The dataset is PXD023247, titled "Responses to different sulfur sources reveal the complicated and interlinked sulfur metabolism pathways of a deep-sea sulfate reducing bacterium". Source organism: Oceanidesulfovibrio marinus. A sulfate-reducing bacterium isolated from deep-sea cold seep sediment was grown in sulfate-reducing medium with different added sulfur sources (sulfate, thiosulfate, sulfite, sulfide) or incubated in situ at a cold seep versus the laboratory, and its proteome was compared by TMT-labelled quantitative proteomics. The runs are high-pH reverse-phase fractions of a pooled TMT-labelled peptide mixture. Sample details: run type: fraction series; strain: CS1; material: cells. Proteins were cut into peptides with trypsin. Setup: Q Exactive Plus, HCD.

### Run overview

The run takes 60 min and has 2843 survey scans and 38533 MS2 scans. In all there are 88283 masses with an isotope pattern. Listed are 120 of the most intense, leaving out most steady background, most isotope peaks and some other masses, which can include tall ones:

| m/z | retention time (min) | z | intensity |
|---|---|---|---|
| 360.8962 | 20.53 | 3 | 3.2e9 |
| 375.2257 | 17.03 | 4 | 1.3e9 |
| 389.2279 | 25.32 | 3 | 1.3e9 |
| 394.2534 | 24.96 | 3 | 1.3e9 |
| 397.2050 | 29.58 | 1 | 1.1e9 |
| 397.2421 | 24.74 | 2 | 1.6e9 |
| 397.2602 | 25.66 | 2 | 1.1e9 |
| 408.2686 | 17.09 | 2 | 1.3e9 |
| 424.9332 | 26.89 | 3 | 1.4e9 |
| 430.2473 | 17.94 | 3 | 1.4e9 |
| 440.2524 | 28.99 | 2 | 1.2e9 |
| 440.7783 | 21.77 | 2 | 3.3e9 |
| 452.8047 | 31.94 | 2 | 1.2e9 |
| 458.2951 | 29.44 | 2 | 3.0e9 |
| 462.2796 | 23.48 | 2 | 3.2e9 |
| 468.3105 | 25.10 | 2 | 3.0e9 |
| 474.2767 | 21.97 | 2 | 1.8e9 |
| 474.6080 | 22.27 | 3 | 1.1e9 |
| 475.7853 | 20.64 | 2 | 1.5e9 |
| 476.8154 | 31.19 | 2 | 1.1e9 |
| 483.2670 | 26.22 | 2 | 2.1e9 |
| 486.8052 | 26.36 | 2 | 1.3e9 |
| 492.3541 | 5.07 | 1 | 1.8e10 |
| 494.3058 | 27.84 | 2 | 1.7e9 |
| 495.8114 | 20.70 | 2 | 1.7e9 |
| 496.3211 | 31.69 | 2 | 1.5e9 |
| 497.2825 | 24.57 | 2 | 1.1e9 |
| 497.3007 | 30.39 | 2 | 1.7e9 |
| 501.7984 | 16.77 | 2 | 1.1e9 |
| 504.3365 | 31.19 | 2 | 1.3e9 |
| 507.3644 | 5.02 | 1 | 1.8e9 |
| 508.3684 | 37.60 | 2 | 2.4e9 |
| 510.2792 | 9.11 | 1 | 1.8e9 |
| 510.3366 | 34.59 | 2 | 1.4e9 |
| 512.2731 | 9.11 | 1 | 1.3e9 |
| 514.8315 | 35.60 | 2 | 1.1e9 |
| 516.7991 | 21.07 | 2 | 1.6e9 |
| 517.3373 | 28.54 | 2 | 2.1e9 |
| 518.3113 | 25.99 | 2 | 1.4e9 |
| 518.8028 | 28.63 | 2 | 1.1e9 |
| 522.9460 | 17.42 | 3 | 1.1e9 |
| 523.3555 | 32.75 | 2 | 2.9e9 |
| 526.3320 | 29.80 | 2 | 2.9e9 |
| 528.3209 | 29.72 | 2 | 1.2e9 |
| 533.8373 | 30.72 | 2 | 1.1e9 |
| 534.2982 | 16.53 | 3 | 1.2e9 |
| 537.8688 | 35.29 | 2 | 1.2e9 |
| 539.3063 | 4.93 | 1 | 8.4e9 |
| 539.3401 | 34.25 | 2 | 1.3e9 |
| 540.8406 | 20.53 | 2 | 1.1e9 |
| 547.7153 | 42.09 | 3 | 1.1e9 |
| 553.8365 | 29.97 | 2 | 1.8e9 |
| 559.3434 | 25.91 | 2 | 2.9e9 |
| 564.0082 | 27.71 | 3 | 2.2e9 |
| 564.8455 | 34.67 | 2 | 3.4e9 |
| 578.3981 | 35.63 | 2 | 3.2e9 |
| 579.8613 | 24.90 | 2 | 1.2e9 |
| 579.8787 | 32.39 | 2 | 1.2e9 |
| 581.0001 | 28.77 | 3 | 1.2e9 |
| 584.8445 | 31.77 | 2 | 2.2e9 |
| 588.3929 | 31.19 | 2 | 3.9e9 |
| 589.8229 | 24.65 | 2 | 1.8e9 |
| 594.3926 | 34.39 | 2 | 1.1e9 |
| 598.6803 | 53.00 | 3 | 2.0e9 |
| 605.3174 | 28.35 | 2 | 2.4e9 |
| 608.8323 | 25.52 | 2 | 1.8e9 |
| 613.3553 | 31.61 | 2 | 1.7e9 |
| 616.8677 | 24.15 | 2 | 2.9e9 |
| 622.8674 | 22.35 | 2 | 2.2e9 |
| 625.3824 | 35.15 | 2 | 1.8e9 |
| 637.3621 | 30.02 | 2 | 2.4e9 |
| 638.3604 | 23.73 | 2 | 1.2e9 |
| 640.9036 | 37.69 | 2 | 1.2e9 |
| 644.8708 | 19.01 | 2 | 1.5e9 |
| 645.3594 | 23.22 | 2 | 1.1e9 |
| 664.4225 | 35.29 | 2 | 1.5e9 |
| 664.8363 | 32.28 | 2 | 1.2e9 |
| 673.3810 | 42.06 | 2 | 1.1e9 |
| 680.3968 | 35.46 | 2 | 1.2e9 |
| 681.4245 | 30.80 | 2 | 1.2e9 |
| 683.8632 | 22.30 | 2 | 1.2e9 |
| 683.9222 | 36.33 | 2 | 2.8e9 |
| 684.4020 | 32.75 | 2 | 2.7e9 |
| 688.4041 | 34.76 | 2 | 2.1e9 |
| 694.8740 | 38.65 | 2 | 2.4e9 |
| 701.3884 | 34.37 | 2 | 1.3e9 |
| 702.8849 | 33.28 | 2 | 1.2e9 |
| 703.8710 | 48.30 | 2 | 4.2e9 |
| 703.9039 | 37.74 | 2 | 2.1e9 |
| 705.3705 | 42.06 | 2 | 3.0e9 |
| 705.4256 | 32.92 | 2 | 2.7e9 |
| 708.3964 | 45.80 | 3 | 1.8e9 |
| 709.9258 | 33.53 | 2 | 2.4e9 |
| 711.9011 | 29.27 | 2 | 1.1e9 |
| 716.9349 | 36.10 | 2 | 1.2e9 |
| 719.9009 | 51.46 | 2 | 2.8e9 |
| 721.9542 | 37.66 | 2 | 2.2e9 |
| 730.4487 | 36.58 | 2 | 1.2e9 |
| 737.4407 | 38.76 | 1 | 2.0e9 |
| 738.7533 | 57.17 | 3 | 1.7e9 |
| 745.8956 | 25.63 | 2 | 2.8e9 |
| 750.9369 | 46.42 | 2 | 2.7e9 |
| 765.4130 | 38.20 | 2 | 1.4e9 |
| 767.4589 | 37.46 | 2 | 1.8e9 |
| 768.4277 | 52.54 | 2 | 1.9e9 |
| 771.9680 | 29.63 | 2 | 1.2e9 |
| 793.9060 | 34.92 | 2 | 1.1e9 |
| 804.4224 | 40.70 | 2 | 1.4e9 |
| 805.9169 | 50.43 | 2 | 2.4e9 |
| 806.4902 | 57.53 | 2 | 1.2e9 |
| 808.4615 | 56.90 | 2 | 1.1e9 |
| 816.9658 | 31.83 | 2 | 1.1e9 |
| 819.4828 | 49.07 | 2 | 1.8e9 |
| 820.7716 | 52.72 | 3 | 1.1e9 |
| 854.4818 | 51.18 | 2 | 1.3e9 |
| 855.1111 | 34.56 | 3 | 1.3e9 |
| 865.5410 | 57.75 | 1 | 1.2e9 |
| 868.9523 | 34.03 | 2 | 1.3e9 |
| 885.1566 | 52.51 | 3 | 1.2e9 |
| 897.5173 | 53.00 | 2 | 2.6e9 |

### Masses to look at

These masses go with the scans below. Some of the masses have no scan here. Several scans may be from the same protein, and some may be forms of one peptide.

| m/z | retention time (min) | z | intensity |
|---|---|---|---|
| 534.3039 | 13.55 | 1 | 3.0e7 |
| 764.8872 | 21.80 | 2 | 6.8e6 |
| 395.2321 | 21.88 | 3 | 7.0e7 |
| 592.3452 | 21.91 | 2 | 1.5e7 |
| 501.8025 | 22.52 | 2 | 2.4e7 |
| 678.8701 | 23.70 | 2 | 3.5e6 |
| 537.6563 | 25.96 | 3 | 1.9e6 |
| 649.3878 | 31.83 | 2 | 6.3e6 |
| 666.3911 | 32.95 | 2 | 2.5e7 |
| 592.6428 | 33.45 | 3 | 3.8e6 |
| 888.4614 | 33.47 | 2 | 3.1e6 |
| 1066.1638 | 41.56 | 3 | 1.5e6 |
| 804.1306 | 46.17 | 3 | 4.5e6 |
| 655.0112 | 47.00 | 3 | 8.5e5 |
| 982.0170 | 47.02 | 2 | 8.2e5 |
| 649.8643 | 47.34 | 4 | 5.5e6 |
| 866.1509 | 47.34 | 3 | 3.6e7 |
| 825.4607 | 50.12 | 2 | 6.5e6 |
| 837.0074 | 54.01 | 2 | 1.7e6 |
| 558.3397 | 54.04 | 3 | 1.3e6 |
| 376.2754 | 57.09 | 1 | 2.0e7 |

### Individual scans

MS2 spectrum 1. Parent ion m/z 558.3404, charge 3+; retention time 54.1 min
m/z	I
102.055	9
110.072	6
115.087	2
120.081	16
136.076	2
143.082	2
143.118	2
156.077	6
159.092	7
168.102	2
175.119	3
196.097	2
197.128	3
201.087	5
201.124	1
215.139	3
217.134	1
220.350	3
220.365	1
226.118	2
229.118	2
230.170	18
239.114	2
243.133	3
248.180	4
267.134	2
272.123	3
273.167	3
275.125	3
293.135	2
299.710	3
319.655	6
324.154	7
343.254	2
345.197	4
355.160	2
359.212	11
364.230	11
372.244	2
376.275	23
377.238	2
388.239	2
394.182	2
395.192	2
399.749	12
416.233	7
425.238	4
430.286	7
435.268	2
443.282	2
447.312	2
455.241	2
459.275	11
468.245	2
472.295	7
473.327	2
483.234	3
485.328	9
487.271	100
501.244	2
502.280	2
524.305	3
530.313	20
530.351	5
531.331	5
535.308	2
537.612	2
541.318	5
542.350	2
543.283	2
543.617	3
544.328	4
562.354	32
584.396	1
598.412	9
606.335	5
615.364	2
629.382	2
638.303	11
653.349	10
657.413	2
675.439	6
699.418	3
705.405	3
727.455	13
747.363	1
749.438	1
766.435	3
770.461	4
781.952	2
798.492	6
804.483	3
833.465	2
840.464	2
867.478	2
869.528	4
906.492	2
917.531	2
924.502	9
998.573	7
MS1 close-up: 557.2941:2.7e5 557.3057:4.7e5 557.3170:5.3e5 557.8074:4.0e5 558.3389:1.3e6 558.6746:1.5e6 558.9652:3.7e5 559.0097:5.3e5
Identified fragments: 376.275 = y1+ +K[TMT6plex], 562.354 = y2+ +W, 675.439 = y3+ +I, 804.483 = y4+ +E, 372.244 = b2+ +[TMT6plex]-AA, 485.328 = b3+ +I, 598.412 = b4+ +I, 727.455 = b5+ +E, 798.492 = b6+ +A, 869.528 = b7+ +A, 998.573 = b8+ +E, 273.167 = y2-NH3++, 272.123 = internal EAA, 102.055 = immonium E, 159.092 = immonium W, 230.170 = tag ion
Top candidate: [TMT6plex]-AAIIEAAEIWK[TMT6plex]
Conf.: 99%
Could also be: none

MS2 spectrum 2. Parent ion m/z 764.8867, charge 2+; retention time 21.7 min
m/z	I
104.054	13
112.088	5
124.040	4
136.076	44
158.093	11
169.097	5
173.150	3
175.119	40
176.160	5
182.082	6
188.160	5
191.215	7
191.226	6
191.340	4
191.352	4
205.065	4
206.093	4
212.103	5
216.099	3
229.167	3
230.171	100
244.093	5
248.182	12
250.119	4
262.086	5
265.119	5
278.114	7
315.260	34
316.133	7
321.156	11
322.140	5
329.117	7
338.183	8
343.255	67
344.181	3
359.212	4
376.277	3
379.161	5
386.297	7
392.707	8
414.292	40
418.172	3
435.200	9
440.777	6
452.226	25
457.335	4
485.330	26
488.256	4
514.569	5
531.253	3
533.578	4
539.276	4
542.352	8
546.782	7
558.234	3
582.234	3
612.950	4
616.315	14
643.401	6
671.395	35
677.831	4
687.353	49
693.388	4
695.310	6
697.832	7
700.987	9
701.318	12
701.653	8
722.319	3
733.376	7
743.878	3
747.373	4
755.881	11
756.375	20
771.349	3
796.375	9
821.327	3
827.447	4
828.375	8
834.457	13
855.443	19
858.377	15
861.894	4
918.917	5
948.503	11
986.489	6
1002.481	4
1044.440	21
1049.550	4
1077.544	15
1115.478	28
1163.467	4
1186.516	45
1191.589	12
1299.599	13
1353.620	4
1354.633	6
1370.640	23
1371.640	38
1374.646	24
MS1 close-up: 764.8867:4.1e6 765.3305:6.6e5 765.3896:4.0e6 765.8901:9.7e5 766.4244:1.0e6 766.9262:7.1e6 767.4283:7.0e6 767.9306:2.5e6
Identified fragments: 175.119 = y1+ +R, 338.183 = y2+ +Y, 452.226 = y3+ +N, 695.310 = y5+ +NE, 858.377 = y6+ +Y, 1044.440 = y8+ +GE, 1115.478 = y9+ +A, 1186.516 = y10+ +A, 343.255 = b1+ +[TMT6plex]-L, 414.292 = b2+ +A, 485.330 = b3+ +A, 542.352 = b4+ +G, 671.395 = b5+ +E, 834.457 = b6+ +Y, 948.503 = b7+ +N, 1077.544 = b8+ +E, 1191.589 = b9+ +N, 158.093 = y1-NH3+, 321.156 = y2-NH3+, 435.200 = y3-NH3+, 315.260 = a1+, 386.297 = a2+, 457.335 = a3+, 643.401 = a5+, 1049.550 = a8+, 755.881 = parent-H2O++, 756.375 = parent-NH3++, 216.099 = internal NE-CO, 244.093 = internal NE, 250.119 = internal YN-CO, 278.114 = internal YN, 112.088 = immonium R-NH3, 136.076 = immonium Y, 230.171 = tag ion
Top candidate: [TMT6plex]-LAAGEYNENYR
Conf.: 99%
Could also be: none

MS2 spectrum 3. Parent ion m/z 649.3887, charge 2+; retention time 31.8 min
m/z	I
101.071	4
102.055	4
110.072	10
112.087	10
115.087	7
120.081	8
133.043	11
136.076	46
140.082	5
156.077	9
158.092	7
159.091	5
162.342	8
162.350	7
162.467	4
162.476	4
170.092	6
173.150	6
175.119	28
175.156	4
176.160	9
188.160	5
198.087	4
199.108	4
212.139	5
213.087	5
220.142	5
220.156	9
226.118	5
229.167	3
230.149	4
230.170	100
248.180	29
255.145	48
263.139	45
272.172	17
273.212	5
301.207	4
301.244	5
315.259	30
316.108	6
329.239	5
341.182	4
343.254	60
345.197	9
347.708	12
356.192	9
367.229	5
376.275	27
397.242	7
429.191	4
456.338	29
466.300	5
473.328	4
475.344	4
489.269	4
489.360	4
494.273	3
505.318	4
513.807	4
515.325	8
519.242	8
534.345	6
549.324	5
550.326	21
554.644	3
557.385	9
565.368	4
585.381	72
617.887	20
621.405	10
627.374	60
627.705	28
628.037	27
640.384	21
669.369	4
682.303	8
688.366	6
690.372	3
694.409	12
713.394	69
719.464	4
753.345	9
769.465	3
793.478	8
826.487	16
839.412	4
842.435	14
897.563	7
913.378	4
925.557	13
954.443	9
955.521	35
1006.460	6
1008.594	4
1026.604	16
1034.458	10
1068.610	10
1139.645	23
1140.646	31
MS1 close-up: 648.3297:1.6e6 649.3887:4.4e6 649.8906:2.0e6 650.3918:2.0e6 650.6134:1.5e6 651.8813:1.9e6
Identified fragments: 175.119 = y1+ +R, 272.172 = y2+ +P, 713.394 = y7+, 842.435 = y8+ +E, 955.521 = y9+ +L, 343.254 = b1+ +[TMT6plex]-L, 456.338 = b2+ +L, 585.381 = b3+ +E, 769.465 = b5+ +PS, 826.487 = b6+ +G, 925.557 = b7+ +V, 1026.604 = b8+ +T, 158.092 = y1-NH3+, 255.145 = y2-NH3+, 356.192 = y3-NH3+, 1008.594 = b8-H2O+, 315.259 = a1+, 557.385 = a3+, 897.563 = a7+, 640.384 = parent-H2O++, 341.182 = internal PSGV, 102.055 = immonium E, 112.087 = immonium R-NH3, 230.170 = tag ion
Top candidate: [TMT6plex]-LLEPSGVTPR
Conf.: 99%
Could also be: none

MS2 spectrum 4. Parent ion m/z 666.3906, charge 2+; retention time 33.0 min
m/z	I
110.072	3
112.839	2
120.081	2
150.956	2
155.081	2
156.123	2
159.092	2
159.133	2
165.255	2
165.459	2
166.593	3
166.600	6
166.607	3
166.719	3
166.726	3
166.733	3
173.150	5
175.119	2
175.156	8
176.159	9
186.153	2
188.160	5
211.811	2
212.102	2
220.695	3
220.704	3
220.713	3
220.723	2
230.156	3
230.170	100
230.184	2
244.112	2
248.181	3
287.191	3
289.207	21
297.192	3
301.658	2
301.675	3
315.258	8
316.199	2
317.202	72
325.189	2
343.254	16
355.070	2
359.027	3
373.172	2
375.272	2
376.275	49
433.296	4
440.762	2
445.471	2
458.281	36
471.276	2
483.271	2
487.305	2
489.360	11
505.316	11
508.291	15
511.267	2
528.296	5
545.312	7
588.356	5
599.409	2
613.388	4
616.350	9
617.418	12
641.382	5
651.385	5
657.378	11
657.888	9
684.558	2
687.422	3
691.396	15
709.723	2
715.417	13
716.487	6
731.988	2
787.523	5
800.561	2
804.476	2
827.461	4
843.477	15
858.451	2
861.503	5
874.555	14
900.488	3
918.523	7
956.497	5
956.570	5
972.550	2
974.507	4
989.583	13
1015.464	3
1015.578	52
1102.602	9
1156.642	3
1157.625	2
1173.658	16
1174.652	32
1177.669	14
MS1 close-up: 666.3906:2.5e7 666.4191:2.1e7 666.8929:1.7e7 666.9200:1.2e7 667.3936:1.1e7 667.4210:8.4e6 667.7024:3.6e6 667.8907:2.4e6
Identified fragments: 376.275 = y1+ +K[TMT6plex], 505.316 = y2+ +E, 691.396 = y3+ +W, 804.476 = y4+ +L, 861.503 = y5+ +G, 918.523 = y6+ +G, 1015.578 = y7+ +P, 508.291 = y7++, 317.202 = b1+ +[TMT6plex]-S, 471.276 = b3+ +PG, 528.296 = b4+ +G, 641.382 = b5+ +L, 827.461 = b6+ +W, 956.497 = b7+ +E, 487.305 = y2-H2O+, 289.207 = a1+, 613.388 = a5+, 657.378 = parent-H2O++, 212.102 = internal PGG, 325.189 = internal PGGL, 511.267 = internal PGGLW, 159.092 = immonium W, 230.170 = tag ion
Top candidate: [TMT6plex]-SPGGLWEK[TMT6plex]
Conf.: 99%
Could also be: none
Probably mixed in: [TMT6plex]-IDSAVQIK[TMT6plex], charge 2, m/z 666.42; its peaks: 458.281 = b2+, 489.360 = y2+, 545.312 = b3+, 616.350 = b4+, 617.418 = y3+, 715.417 = b5+, 716.487 = y4+, 787.523 = y5+, 843.477 = b6+, 874.555 = y6+, 989.583 = y7+

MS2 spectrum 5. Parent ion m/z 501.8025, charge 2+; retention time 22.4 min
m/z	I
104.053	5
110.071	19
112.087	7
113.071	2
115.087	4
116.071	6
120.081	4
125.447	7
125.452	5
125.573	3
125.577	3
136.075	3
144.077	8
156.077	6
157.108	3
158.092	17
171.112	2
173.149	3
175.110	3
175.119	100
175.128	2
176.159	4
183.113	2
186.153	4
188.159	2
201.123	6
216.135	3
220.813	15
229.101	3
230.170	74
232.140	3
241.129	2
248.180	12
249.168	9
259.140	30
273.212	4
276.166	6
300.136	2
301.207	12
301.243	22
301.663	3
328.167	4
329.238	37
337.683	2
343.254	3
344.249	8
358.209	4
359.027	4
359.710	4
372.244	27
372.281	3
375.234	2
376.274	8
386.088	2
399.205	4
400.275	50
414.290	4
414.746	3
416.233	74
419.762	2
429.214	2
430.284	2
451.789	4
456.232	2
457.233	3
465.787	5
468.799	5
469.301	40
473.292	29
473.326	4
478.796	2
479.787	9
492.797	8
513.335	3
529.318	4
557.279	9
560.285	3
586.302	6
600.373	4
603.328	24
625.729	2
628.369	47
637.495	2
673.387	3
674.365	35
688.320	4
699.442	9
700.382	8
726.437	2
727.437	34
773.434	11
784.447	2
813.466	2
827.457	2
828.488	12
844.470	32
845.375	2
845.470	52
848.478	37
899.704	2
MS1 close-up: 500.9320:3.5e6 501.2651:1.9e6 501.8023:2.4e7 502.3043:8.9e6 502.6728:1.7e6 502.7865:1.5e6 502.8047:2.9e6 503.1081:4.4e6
Identified fragments: 175.119 = y1+ +R, 276.166 = y2+ +T, 375.234 = y3+ +V, 603.328 = y5+ +PM, 674.365 = y6+ +A, 337.683 = y6++, 329.238 = b1+ +[TMT6plex]-V, 400.275 = b2+ +A, 628.369 = b4+ +PM, 727.437 = b5+ +V, 828.488 = b6+ +T, 157.108 = y1-H2O+, 158.092 = y1-NH3+, 259.140 = y2-NH3+, 358.209 = y3-NH3+, 586.302 = y5-NH3+, 301.243 = a1+, 372.281 = a2+, 600.373 = a4+, 699.442 = a5+, 492.797 = parent-H2O++, 300.136 = internal APM, 328.167 = internal PMV, 399.205 = internal APMV, 429.214 = internal PMVT, 104.053 = immonium M, 112.087 = immonium R-NH3, 230.170 = tag ion
Top candidate: [TMT6plex]-VAPMVTR
Conf.: 95%
Could also be: none

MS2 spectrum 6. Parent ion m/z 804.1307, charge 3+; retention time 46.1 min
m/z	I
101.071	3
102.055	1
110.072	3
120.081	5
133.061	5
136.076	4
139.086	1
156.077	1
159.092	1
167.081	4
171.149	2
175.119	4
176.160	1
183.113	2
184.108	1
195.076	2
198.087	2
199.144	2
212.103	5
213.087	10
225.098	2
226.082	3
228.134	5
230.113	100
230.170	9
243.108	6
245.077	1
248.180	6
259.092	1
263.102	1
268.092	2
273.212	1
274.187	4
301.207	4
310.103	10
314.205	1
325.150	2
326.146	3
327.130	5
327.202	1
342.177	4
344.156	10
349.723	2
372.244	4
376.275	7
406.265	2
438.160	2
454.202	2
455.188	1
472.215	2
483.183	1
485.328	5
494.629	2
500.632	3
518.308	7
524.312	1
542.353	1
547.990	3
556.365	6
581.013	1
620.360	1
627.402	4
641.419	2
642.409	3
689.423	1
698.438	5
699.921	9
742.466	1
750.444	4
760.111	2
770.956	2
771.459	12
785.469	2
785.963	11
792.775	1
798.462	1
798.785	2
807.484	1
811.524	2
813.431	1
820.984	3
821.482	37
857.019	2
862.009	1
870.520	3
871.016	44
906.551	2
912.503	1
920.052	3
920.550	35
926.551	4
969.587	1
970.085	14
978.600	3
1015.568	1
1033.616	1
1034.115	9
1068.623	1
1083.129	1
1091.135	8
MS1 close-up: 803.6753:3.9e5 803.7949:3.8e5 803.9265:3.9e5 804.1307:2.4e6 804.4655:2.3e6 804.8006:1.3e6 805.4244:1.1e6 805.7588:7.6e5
Identified fragments: 133.061 = y1+ +N, 230.113 = y2+ +P, 344.156 = y3+ +N, 472.215 = y4+ +Q, 301.207 = b1+ +[TMT6plex]-A, 372.244 = b2+ +A, 485.328 = b3+ +L, 556.365 = b4+ +A, 627.402 = b5+ +A, 698.438 = b6+ +A, 811.524 = b7+ +I, 926.551 = b8+ +D, 642.409 = b9++ +K[TMT6plex], 699.921 = b10++ +D, 750.444 = b11++ +T, 785.963 = b12++ +A, 821.482 = b13++ +A, 871.016 = b14++ +V, 920.550 = b15++ +V, 970.085 = b16++ +V, 1034.115 = b17++ +Q, 1091.135 = b18++ +N, 212.103 = y2-H2O+, 213.087 = y2-NH3+, 326.146 = y3-H2O+, 327.130 = y3-NH3+, 454.202 = y4-H2O+, 455.188 = y4-NH3+, 862.009 = b14-H2O++, 273.212 = a1+, 171.149 = internal VV-CO, 199.144 = internal VV, 228.134 = internal VQ, 243.108 = internal QN, 327.202 = internal VVQ, 342.177 = internal VQN, 101.071 = immonium Q, 230.170 = tag ion
Top candidate: [TMT6plex]-AALAAAIDK[TMT6plex]DTAAVVVQNPN
Conf.: 99%
Could also be: none

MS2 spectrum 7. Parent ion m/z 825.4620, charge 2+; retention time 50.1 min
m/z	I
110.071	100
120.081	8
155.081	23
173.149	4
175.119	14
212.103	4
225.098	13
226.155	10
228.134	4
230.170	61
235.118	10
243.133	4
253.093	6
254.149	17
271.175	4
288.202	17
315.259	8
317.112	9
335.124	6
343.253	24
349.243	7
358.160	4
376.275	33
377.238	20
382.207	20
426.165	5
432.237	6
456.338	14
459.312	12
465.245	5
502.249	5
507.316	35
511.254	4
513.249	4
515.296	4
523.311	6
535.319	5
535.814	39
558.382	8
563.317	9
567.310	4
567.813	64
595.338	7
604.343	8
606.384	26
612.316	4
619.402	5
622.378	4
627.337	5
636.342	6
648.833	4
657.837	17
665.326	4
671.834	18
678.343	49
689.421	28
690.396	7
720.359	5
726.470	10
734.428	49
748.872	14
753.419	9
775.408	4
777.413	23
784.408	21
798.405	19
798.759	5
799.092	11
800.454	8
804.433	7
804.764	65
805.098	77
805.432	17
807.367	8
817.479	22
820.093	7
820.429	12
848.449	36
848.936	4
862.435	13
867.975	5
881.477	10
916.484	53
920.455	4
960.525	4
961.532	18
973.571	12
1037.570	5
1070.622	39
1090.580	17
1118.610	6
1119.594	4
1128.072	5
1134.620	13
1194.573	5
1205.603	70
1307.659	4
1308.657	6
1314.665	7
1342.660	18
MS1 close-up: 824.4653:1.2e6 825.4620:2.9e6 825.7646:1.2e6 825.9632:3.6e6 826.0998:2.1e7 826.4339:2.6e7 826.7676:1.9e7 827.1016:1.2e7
Identified fragments: 175.119 = y1+ +R, 288.202 = y2+ +I, 690.396 = y6+, 916.484 = y8+ +PE, 1194.573 = y10+ +YD, 1307.659 = y11+ +L, 343.253 = b1+ +[TMT6plex]-L, 456.338 = b2+ +L, 619.402 = b3+ +Y, 734.428 = b4+ +D, 960.525 = b6+ +PE, 271.175 = y2-NH3+, 515.296 = y4-NH3+, 315.259 = a1+, 120.081 = immonium F, 230.170 = tag ion, 1308.657 = y11+ M+1
Top candidate: [TMT6plex]-LLYDPEASPFIR
Conf.: 90%
Could also be: none
Probably mixed in: [TMT6plex]-FWDVALEDHPGVQMVM[Oxidation]K[TMT6plex], charge 3, m/z 826.10; its peaks: 376.275 = y1+, 523.311 = y2+, 563.317 = b2+, 622.378 = y3+, 678.343 = b3+, 753.419 = y4+, 777.413 = b4+, 848.449 = b5+, 881.477 = y5+, 961.532 = b6+, 1037.570 = y7+, 1090.580 = b7+, 1134.620 = y8+, 1205.603 = b8+, 1342.660 = b9+

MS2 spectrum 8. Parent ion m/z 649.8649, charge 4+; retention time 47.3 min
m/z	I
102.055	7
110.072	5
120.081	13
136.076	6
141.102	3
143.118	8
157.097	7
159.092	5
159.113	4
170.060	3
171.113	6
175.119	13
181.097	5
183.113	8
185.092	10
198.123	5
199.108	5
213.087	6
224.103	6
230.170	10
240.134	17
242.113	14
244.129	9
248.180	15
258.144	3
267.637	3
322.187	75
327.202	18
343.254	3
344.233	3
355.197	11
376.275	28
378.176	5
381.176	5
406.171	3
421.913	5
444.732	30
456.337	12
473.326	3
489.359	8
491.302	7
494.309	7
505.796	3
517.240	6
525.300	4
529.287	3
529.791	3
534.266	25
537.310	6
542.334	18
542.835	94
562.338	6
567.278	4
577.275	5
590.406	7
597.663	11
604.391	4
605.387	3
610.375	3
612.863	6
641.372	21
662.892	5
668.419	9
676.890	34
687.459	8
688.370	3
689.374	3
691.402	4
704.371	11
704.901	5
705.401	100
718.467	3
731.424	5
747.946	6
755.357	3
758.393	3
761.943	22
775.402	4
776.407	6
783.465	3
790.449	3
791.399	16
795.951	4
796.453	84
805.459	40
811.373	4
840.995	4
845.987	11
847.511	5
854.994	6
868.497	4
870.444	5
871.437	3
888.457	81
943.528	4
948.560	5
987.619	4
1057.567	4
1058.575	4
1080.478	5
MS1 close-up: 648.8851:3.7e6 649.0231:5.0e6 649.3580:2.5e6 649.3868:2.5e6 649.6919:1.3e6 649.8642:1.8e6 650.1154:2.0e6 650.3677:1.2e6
Identified fragments: 175.119 = y1+ +R, 322.187 = y2+ +F, 534.266 = y4+ +PD, 267.637 = y4++, 704.371 = y6+ +GI, 791.399 = y7+ +S, 888.457 = y8+ +P, 444.732 = y8++, 505.796 = b7++, 562.338 = b8++ +L, 612.863 = b9++ +T, 641.372 = b10++ +G, 676.890 = b11++ +A, 705.401 = b12++ +G, 761.943 = b13++ +I, 805.459 = b14++ +S, 854.994 = b15++ +V, 517.240 = y4-NH3+, 870.444 = y8-H2O+, 871.437 = y8-NH3+, 796.453 = b14-H2O++, 845.987 = b15-H2O++, 143.118 = internal GI-CO, 157.097 = internal PS-CO, 171.113 = internal GI, 185.092 = internal PS, 213.087 = internal PD, 224.103 = internal PSG-H2O, 240.134 = internal GIS-H2O, 242.113 = internal PSG, 258.144 = internal GIS, 355.197 = internal PSGI, 567.278 = internal PSGIPD, 102.055 = immonium E, 120.081 = immonium F, 230.170 = tag ion
Top candidate: [TMT6plex]-EAERPVVLTGAGISVPSGIPDFR
Conf.: 99%
Could also be: none

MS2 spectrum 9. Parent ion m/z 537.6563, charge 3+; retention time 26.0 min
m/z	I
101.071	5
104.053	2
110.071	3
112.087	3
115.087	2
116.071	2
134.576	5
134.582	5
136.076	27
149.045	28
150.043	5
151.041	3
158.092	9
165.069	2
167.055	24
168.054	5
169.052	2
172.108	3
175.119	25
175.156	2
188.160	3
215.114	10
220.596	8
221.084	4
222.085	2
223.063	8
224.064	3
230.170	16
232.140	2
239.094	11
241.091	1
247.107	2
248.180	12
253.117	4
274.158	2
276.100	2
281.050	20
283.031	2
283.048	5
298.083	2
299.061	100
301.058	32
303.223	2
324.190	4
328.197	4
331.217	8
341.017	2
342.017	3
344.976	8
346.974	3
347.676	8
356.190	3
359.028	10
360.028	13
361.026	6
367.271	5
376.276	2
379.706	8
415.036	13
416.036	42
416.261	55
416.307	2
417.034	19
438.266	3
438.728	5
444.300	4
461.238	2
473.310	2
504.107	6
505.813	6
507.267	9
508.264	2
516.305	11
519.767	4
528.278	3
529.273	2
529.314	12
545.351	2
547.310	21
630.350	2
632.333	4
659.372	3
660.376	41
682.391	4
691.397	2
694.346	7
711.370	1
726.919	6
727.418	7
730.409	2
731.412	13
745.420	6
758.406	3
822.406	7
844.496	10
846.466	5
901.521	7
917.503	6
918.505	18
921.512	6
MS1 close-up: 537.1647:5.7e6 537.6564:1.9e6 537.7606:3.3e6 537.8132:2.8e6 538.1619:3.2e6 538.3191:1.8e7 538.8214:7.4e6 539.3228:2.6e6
Identified fragments: 376.276 = y1+ +K[TMT6plex], 367.271 = y2++ +K[TMT6plex], 473.310 = y4++ +PD, 136.076 = immonium Y, 230.170 = tag ion
Top candidate: [TMT6plex]-YC[Carbamidomethyl]IPDK[TMT6plex]K[TMT6plex]
Conf.: 80%
Could also be: another sequence or form (prob. 20%)
Probably mixed in: [TMT6plex]-TITDALGR, charge 2, m/z 538.32; its peaks: 175.119 = y1+, 232.140 = y2+, 416.261 = y4+, 444.300 = b2+, 545.351 = b3+, 632.333 = y6+, 660.376 = b4+, 731.412 = b5+, 745.420 = y7+, 844.496 = b6+, 901.521 = b7+

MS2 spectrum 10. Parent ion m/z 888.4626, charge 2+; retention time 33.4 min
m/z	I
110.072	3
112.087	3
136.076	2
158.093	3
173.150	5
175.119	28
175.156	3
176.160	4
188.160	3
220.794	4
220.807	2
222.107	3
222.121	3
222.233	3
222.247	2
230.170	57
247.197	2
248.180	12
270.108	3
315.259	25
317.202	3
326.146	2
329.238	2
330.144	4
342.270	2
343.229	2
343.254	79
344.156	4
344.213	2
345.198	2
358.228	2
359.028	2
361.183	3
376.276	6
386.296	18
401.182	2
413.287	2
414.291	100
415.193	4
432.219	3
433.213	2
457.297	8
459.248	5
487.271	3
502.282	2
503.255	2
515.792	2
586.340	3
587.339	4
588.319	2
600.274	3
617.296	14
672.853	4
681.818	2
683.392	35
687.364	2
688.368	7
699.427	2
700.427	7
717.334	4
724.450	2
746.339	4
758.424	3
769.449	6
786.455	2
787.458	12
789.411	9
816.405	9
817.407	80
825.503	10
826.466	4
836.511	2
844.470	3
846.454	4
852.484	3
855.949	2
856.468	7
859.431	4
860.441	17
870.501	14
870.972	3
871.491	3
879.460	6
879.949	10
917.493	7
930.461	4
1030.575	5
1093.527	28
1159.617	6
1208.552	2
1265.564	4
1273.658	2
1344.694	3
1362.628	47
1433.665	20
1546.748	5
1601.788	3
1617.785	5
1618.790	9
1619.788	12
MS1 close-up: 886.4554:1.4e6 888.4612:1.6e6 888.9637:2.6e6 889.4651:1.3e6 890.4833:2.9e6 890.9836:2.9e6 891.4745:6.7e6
Identified fragments: 175.119 = y1+ +R, 361.183 = y3+ +GE, 432.219 = y4+ +A, 503.255 = y5+ +A, 617.296 = y6+ +N, 746.339 = y7+ +E, 859.431 = y8+ +L, 930.461 = y9+ +A, 1093.527 = y10+ +Y, 1208.552 = y11+ +D, 1265.564 = y12+ +G, 1362.628 = y13+ +P, 681.818 = y13++, 1433.665 = y14+ +A, 717.334 = y14++, 343.254 = b1+ +[TMT6plex]-L, 414.291 = b2+ +A, 683.392 = b5+ +PGD, 846.454 = b6+ +Y, 917.493 = b7+ +A, 1030.575 = b8+ +L, 1159.617 = b9+ +E, 1273.658 = b10+ +N, 1344.694 = b11+ +A, 1601.788 = b14+ +AGE, 158.093 = y1-NH3+, 344.156 = y3-NH3+, 415.193 = y4-NH3+, 600.274 = y6-NH3+, 315.259 = a1+, 386.296 = a2+, 879.460 = parent-H2O++, 879.949 = parent-NH3++, 270.108 = internal PGD, 112.087 = immonium R-NH3, 136.076 = immonium Y, 230.170 = tag ion
Top candidate: [TMT6plex]-LAPGDYALENAAGER
Conf.: 99%
Could also be: none

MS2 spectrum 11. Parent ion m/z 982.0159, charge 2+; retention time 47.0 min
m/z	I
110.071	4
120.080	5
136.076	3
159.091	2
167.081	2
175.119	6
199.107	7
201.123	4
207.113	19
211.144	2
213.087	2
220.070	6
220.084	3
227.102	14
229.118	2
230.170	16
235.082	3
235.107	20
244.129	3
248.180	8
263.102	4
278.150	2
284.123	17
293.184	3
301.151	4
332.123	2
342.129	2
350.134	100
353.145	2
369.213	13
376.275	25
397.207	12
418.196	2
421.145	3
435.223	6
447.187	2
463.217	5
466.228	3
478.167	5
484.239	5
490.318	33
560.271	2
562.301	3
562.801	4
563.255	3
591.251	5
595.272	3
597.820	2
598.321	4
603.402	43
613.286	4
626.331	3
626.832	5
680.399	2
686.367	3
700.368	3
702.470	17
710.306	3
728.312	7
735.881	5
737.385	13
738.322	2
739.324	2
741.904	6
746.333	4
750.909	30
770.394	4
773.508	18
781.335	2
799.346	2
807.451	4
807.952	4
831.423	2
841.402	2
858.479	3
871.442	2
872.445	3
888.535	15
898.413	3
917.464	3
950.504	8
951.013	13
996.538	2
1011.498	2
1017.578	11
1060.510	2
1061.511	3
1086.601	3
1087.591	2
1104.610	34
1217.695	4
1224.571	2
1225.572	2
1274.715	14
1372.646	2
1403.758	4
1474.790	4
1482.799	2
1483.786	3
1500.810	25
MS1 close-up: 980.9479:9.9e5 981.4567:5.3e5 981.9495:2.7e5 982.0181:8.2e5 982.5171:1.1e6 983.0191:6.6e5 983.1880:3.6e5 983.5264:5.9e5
Identified fragments: 376.275 = y1+ +K[TMT6plex], 490.318 = y2+ +N, 603.402 = y3+ +L, 702.470 = y4+ +V, 773.508 = y5+ +A, 888.535 = y6+ +D, 1017.578 = y7+ +E, 1104.610 = y8+ +S, 1217.695 = y9+ +L, 1274.715 = y10+ +G, 1403.758 = y11+ +E, 1500.810 = y12+ +P, 750.909 = y12++, 807.451 = y13++ +L, 235.107 = b2+ +SF, 350.134 = b3+ +D, 463.217 = b4+ +L, 560.271 = b5+ +P, 746.333 = b7+ +EG, 1086.601 = y8-H2O+, 1087.591 = y8-NH3+, 1482.799 = y12-H2O+, 1483.786 = y12-NH3+, 741.904 = y12-H2O++, 332.123 = b3-H2O+, 841.402 = b8-H2O+, 207.113 = a2+, 435.223 = a4+, 199.107 = internal PE-CO, 201.123 = internal LS, 211.144 = internal LP, 227.102 = internal PE, 229.118 = internal DL, 263.102 = internal FD, 284.123 = internal PEG, 397.207 = internal LPEG, 484.239 = internal PEGLS, 613.286 = internal PEGLSE, 120.080 = immonium F, 230.170 = tag ion, 807.952 = y13++ M+1
Top candidate: SFDLPEGLSEDAVLNK[TMT6plex]
Conf.: 99%
Could also be: none

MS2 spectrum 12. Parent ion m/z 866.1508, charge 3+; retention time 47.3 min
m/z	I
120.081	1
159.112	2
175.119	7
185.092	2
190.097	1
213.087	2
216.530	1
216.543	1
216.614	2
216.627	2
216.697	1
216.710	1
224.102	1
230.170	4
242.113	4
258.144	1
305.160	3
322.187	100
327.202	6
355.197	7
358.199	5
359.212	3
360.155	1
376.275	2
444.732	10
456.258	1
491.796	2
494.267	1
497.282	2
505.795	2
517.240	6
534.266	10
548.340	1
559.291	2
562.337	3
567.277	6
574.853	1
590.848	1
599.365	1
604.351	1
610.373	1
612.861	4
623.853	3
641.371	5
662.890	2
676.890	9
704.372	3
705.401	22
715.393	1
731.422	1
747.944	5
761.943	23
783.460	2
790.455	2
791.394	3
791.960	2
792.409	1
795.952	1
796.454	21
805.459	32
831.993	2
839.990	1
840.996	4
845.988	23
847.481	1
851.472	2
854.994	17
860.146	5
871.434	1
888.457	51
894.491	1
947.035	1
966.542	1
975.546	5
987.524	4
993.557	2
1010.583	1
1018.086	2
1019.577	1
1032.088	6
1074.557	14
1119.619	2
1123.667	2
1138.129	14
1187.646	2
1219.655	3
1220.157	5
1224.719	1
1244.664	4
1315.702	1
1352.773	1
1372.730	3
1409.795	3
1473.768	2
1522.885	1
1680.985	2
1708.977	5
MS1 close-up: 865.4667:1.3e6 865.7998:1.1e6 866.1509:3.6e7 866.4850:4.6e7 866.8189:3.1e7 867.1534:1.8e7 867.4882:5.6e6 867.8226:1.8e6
The same neutral mass as scan 8, in a different charge state and at about the same time. Recurring here: that scan's b14++, b15++, y1+, y2+, y4+, y6+, y8+ and y8++.
Identified fragments: 175.119 = y1+ +R, 322.187 = y2+ +F, 534.266 = y4+ +PD, 704.372 = y6+ +GI, 888.457 = y8+ +PS, 444.732 = y8++, 987.524 = y9+ +V, 494.267 = y9++, 1074.557 = y10+ +S, 1187.646 = y11+ +I, 1244.664 = y12+ +G, 1315.702 = y13+ +A, 1372.730 = y14+ +G, 1473.768 = y15+ +T, 1019.577 = y20++, 1119.619 = y22++ +AE, 359.212 = b1+ +[TMT6plex]-E, 559.291 = b3+ +AE, 715.393 = b4+ +R, 358.199 = b4++, 456.258 = b6++ +PV, 1010.583 = b7+ +V, 505.795 = b7++, 1123.667 = b8+ +L, 562.337 = b8++, 1224.719 = b9+ +T, 612.861 = b9++, 641.371 = b10++ +G, 1352.773 = b11+ +A, 676.890 = b11++, 1409.795 = b12+ +G, 705.401 = b12++, 1522.885 = b13+ +I, 761.943 = b13++, 805.459 = b14++ +S, 1708.977 = b15+ +V, 854.994 = b15++, 947.035 = b17++ +PS, 975.546 = b18++ +G, 1032.088 = b19++ +I, 1138.129 = b21++ +PD, 305.160 = y2-NH3+, 517.240 = y4-NH3+, 871.434 = y8-NH3+, 894.491 = b6-NH3+, 993.557 = b7-NH3+, 497.282 = b7-NH3++, 604.351 = b9-NH3++, 796.454 = b14-H2O++, 845.988 = b15-H2O++, 966.542 = b18-H2O++, 1680.985 = a15+, 860.146 = parent-H2O+++, 185.092 = internal PS, 213.087 = internal PD, 224.102 = internal PSG-H2O, 242.113 = internal PSG, 258.144 = internal GIS, 355.197 = internal PSGI, 360.155 = internal PDF, 567.277 = internal PSGIPD, 120.081 = immonium F, 230.170 = tag ion
Top candidate: [TMT6plex]-EAERPVVLTGAGISVPSGIPDFR
Conf.: 99%
Could also be: none

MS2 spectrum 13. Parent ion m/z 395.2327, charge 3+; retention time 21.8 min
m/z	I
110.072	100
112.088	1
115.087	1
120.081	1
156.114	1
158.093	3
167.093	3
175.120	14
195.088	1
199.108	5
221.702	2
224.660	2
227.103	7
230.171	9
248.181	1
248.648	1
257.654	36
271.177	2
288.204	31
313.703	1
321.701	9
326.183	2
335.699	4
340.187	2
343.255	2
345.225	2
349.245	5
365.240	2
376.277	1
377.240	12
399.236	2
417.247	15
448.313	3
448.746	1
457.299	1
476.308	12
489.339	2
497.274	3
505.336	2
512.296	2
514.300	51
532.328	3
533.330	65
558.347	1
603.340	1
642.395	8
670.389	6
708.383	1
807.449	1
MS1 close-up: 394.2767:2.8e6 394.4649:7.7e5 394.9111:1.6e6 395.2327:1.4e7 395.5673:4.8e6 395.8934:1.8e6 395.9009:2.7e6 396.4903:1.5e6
Identified fragments: 175.120 = y1+ +R, 288.204 = y2+ +L, 417.247 = y3+ +E, 514.300 = y4+ +P, 257.654 = y4++, 326.183 = y5++ +H, 708.383 = y6+ +G, 807.449 = y7+ +V, 377.240 = b1+ +[TMT6plex]-F, 476.308 = b2+ +V, 533.330 = b3+ +G, 670.389 = b4+ +H, 335.699 = b4++, 448.746 = b6++ +PE, 158.093 = y1-NH3+, 271.177 = y2-NH3+, 399.236 = y3-H2O+, 497.274 = y4-NH3+, 248.648 = y4-H2O++, 349.245 = a1+, 448.313 = a2+, 505.336 = a3+, 642.395 = a4+, 167.093 = internal GH-CO, 195.088 = internal GH, 199.108 = internal PE-CO, 227.103 = internal PE, 340.187 = internal PEL, 110.072 = immonium H, 112.088 = immonium R-NH3, 120.081 = immonium F, 230.171 = tag ion
Top candidate: [TMT6plex]-FVGHPELR
Conf.: 99%
Could also be: none

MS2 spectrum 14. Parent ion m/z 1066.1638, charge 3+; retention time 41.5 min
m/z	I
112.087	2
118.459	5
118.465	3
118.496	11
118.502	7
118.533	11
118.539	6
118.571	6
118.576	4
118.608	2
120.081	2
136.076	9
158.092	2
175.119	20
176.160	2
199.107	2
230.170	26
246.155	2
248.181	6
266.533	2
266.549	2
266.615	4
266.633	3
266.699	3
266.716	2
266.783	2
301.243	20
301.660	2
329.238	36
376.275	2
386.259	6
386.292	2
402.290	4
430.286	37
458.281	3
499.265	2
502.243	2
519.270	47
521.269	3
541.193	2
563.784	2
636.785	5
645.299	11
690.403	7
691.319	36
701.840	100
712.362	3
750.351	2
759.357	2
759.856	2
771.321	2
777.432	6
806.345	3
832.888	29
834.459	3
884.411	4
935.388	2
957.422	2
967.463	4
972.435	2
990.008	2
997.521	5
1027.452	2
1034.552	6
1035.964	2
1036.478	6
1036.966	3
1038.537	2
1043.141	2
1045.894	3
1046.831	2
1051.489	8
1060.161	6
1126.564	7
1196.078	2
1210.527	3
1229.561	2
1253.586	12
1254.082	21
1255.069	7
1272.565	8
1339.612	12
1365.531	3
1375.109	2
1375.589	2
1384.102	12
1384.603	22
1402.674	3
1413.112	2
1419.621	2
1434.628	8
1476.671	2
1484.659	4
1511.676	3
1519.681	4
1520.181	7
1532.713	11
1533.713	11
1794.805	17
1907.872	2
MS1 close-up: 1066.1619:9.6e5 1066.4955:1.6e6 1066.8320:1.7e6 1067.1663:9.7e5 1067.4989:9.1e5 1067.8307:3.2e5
Identified fragments: 175.119 = y1+ +R, 246.155 = y2+ +A, 519.270 = y4+ +C[Carbamidomethyl]L, 691.319 = y6+ +GD, 806.345 = y7+ +D, 935.388 = y8+ +E, 645.299 = y11++ +PTR, 1402.674 = y12+ +I, 701.840 = y12++, 759.357 = y13++ +D, 832.888 = y14++ +F, 1035.964 = y17++ +QYD, 1210.527 = y20++ +GYE, 1384.102 = y23++ +PYS, 1434.628 = y24++ +T, 329.238 = b1+ +[TMT6plex]-V, 430.286 = b2+ +T, 690.403 = b4+ +PY, 777.432 = b5+ +S, 834.459 = b6+ +G, 997.521 = b7+ +Y, 1126.564 = b8+ +E, 1532.713 = b11+ +QYD, 1794.805 = b13+ +FD, 1907.872 = b14+ +I, 1196.078 = b18++, 1253.586 = b19++ +D, 1339.612 = b21++ +GD, 1419.621 = b22++ +C[Carbamidomethyl], 1511.676 = b24++ +LA, 158.092 = y1-NH3+, 502.243 = y4-NH3+, 1272.565 = y11-NH3+, 636.785 = y11-NH3++, 750.351 = y13-H2O++, 1027.452 = y17-NH3++, 1375.109 = y23-H2O++, 1375.589 = y23-NH3++, 301.243 = a1+, 402.290 = a2+, 1060.161 = parent-H2O+++, 199.107 = internal TP, 541.193 = internal YDFD, 112.087 = immonium R-NH3, 120.081 = immonium F, 136.076 = immonium Y, 230.170 = tag ion, 759.856 = y13++ M+1, 1254.082 = b19++ M+1, 1384.603 = y23++ M+1, 1533.713 = b11+ M+1
Top candidate: [TMT6plex]-VTPYSGYEQYDFDIPTREDGDC[Carbamidomethyl]LAR
Conf.: 99%
Could also be: none

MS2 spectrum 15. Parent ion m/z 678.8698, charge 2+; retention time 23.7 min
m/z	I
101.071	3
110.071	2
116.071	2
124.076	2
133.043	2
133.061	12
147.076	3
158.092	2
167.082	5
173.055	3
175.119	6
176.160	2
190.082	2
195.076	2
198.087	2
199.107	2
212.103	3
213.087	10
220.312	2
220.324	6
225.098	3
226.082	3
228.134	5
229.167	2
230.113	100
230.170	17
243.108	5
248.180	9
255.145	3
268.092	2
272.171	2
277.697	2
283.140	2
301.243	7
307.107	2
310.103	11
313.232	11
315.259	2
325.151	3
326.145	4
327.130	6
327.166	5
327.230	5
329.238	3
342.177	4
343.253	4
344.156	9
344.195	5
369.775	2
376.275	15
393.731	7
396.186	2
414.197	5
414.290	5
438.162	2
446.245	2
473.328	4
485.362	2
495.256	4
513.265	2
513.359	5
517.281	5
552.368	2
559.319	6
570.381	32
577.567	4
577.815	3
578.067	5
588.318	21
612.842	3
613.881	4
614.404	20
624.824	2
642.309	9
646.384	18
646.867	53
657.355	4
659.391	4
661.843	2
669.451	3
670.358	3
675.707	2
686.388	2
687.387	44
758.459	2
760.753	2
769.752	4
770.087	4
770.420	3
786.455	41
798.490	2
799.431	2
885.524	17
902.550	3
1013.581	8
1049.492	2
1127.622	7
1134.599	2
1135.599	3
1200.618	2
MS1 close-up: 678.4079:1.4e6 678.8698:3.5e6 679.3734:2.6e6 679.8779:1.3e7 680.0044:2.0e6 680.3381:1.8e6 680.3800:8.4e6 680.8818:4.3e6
Against scan 6, the neutral mass is about 1053.65 Da lighter. Shared peaks include that scan's y1+, y2+ and y3+.
Identified fragments: 133.061 = y1+ +N, 230.113 = y2+ +P, 344.156 = y3+ +N, 446.245 = b2+ +[TMT6plex]-DT, 517.281 = b3+ +A, 588.318 = b4+ +A, 687.387 = b5+ +V, 786.455 = b6+ +V, 885.524 = b7+ +V, 1013.581 = b8+ +Q, 1127.622 = b9+ +N, 212.103 = y2-H2O+, 213.087 = y2-NH3+, 326.145 = y3-H2O+, 327.130 = y3-NH3+, 659.391 = a5+, 758.459 = a6+, 342.177 = internal VQN, 101.071 = immonium Q, 230.170 = tag ion
Top candidate: [TMT6plex]-DTAAVVVQNPN
Conf.: 99%
Could also be: none

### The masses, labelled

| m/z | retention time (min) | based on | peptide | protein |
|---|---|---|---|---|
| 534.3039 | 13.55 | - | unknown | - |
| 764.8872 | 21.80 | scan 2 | [TMT6plex]-LAAGEYNENYR | Aminoglycoside phosphotransferase family protein (A0ABX6NIM5) |
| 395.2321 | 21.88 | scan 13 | [TMT6plex]-FVGHPELR | nuoB |
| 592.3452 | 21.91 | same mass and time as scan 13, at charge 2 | [TMT6plex]-FVGHPELR | nuoB |
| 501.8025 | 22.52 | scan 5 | [TMT6plex]-VAPMVTR | nuoB |
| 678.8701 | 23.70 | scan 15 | [TMT6plex]-DTAAVVVQNPN | gcvPA |
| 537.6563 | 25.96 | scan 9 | [TMT6plex]-YC[Carbamidomethyl]IPDK[TMT6plex]K[TMT6plex] (uncertain) | nuoB, if the peptide is right |
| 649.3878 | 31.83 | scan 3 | [TMT6plex]-LLEPSGVTPR | Aminoglycoside phosphotransferase family protein (A0ABX6NIM5) |
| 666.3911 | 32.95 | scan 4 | [TMT6plex]-SPGGLWEK[TMT6plex] | protein acetyllysine N-acetyltransferase (A0A6P1ZI05) |
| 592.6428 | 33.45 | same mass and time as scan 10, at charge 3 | [TMT6plex]-LAPGDYALENAAGER | U32 family peptidase (A0ABX6NNW9) |
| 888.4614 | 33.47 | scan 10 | [TMT6plex]-LAPGDYALENAAGER | U32 family peptidase (A0ABX6NNW9) |
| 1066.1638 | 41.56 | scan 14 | [TMT6plex]-VTPYSGYEQYDFDIPTREDGDC[Carbamidomethyl]LAR | nuoB |
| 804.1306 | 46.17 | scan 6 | [TMT6plex]-AALAAAIDK[TMT6plex]DTAAVVVQNPN | gcvPA |
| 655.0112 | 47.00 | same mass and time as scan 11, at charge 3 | SFDLPEGLSEDAVLNK[TMT6plex] | gcvPA |
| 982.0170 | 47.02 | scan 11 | SFDLPEGLSEDAVLNK[TMT6plex] | gcvPA |
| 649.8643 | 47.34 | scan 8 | [TMT6plex]-EAERPVVLTGAGISVPSGIPDFR | protein acetyllysine N-acetyltransferase (A0A6P1ZI05) |
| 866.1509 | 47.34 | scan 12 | [TMT6plex]-EAERPVVLTGAGISVPSGIPDFR | protein acetyllysine N-acetyltransferase (A0A6P1ZI05) |
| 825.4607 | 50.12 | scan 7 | [TMT6plex]-LLYDPEASPFIR | U32 family peptidase (A0ABX6NNW9) |
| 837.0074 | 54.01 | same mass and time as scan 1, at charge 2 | [TMT6plex]-AAIIEAAEIWK[TMT6plex] | protein acetyllysine N-acetyltransferase (A0A6P1ZI05) |
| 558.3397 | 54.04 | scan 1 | [TMT6plex]-AAIIEAAEIWK[TMT6plex] | protein acetyllysine N-acetyltransferase (A0A6P1ZI05) |
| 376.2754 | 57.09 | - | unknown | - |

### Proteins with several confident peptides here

- Scans 1, 4, 8 and 12: 3 peptides of protein acetyllysine N-acetyltransferase (DQK91_09440, A0A6P1ZI05). These scans cover residues 9-50 of its 252 residues.
- Scans 2 and 3: 2 peptides of Aminoglycoside phosphotransferase family protein (E8L03_16440, A0ABX6NIM5). These scans cover residues 30-40 and 73-82 of its 356 residues.
- Scans 5, 13 and 14: 3 peptides of Multifunctional fusion protein (nuoB, A0ABX6NNN2). These scans cover residues 73-79, 344-351 and 633-657 of its 791 residues. Scan 9 may belong here too.
- Scans 6, 11 and 15: 3 peptides of Probable glycine dehydrogenase (decarboxylating) subunit 1 (gcvPA, A0A6P1ZF21). These scans cover residues 38-53 and 191-210 of its 443 residues.
- Scans 7 and 10: 2 peptides of U32 family peptidase (E8L03_17250, A0ABX6NNW9). These scans cover residues 323-334 and 376-390 of its 418 residues.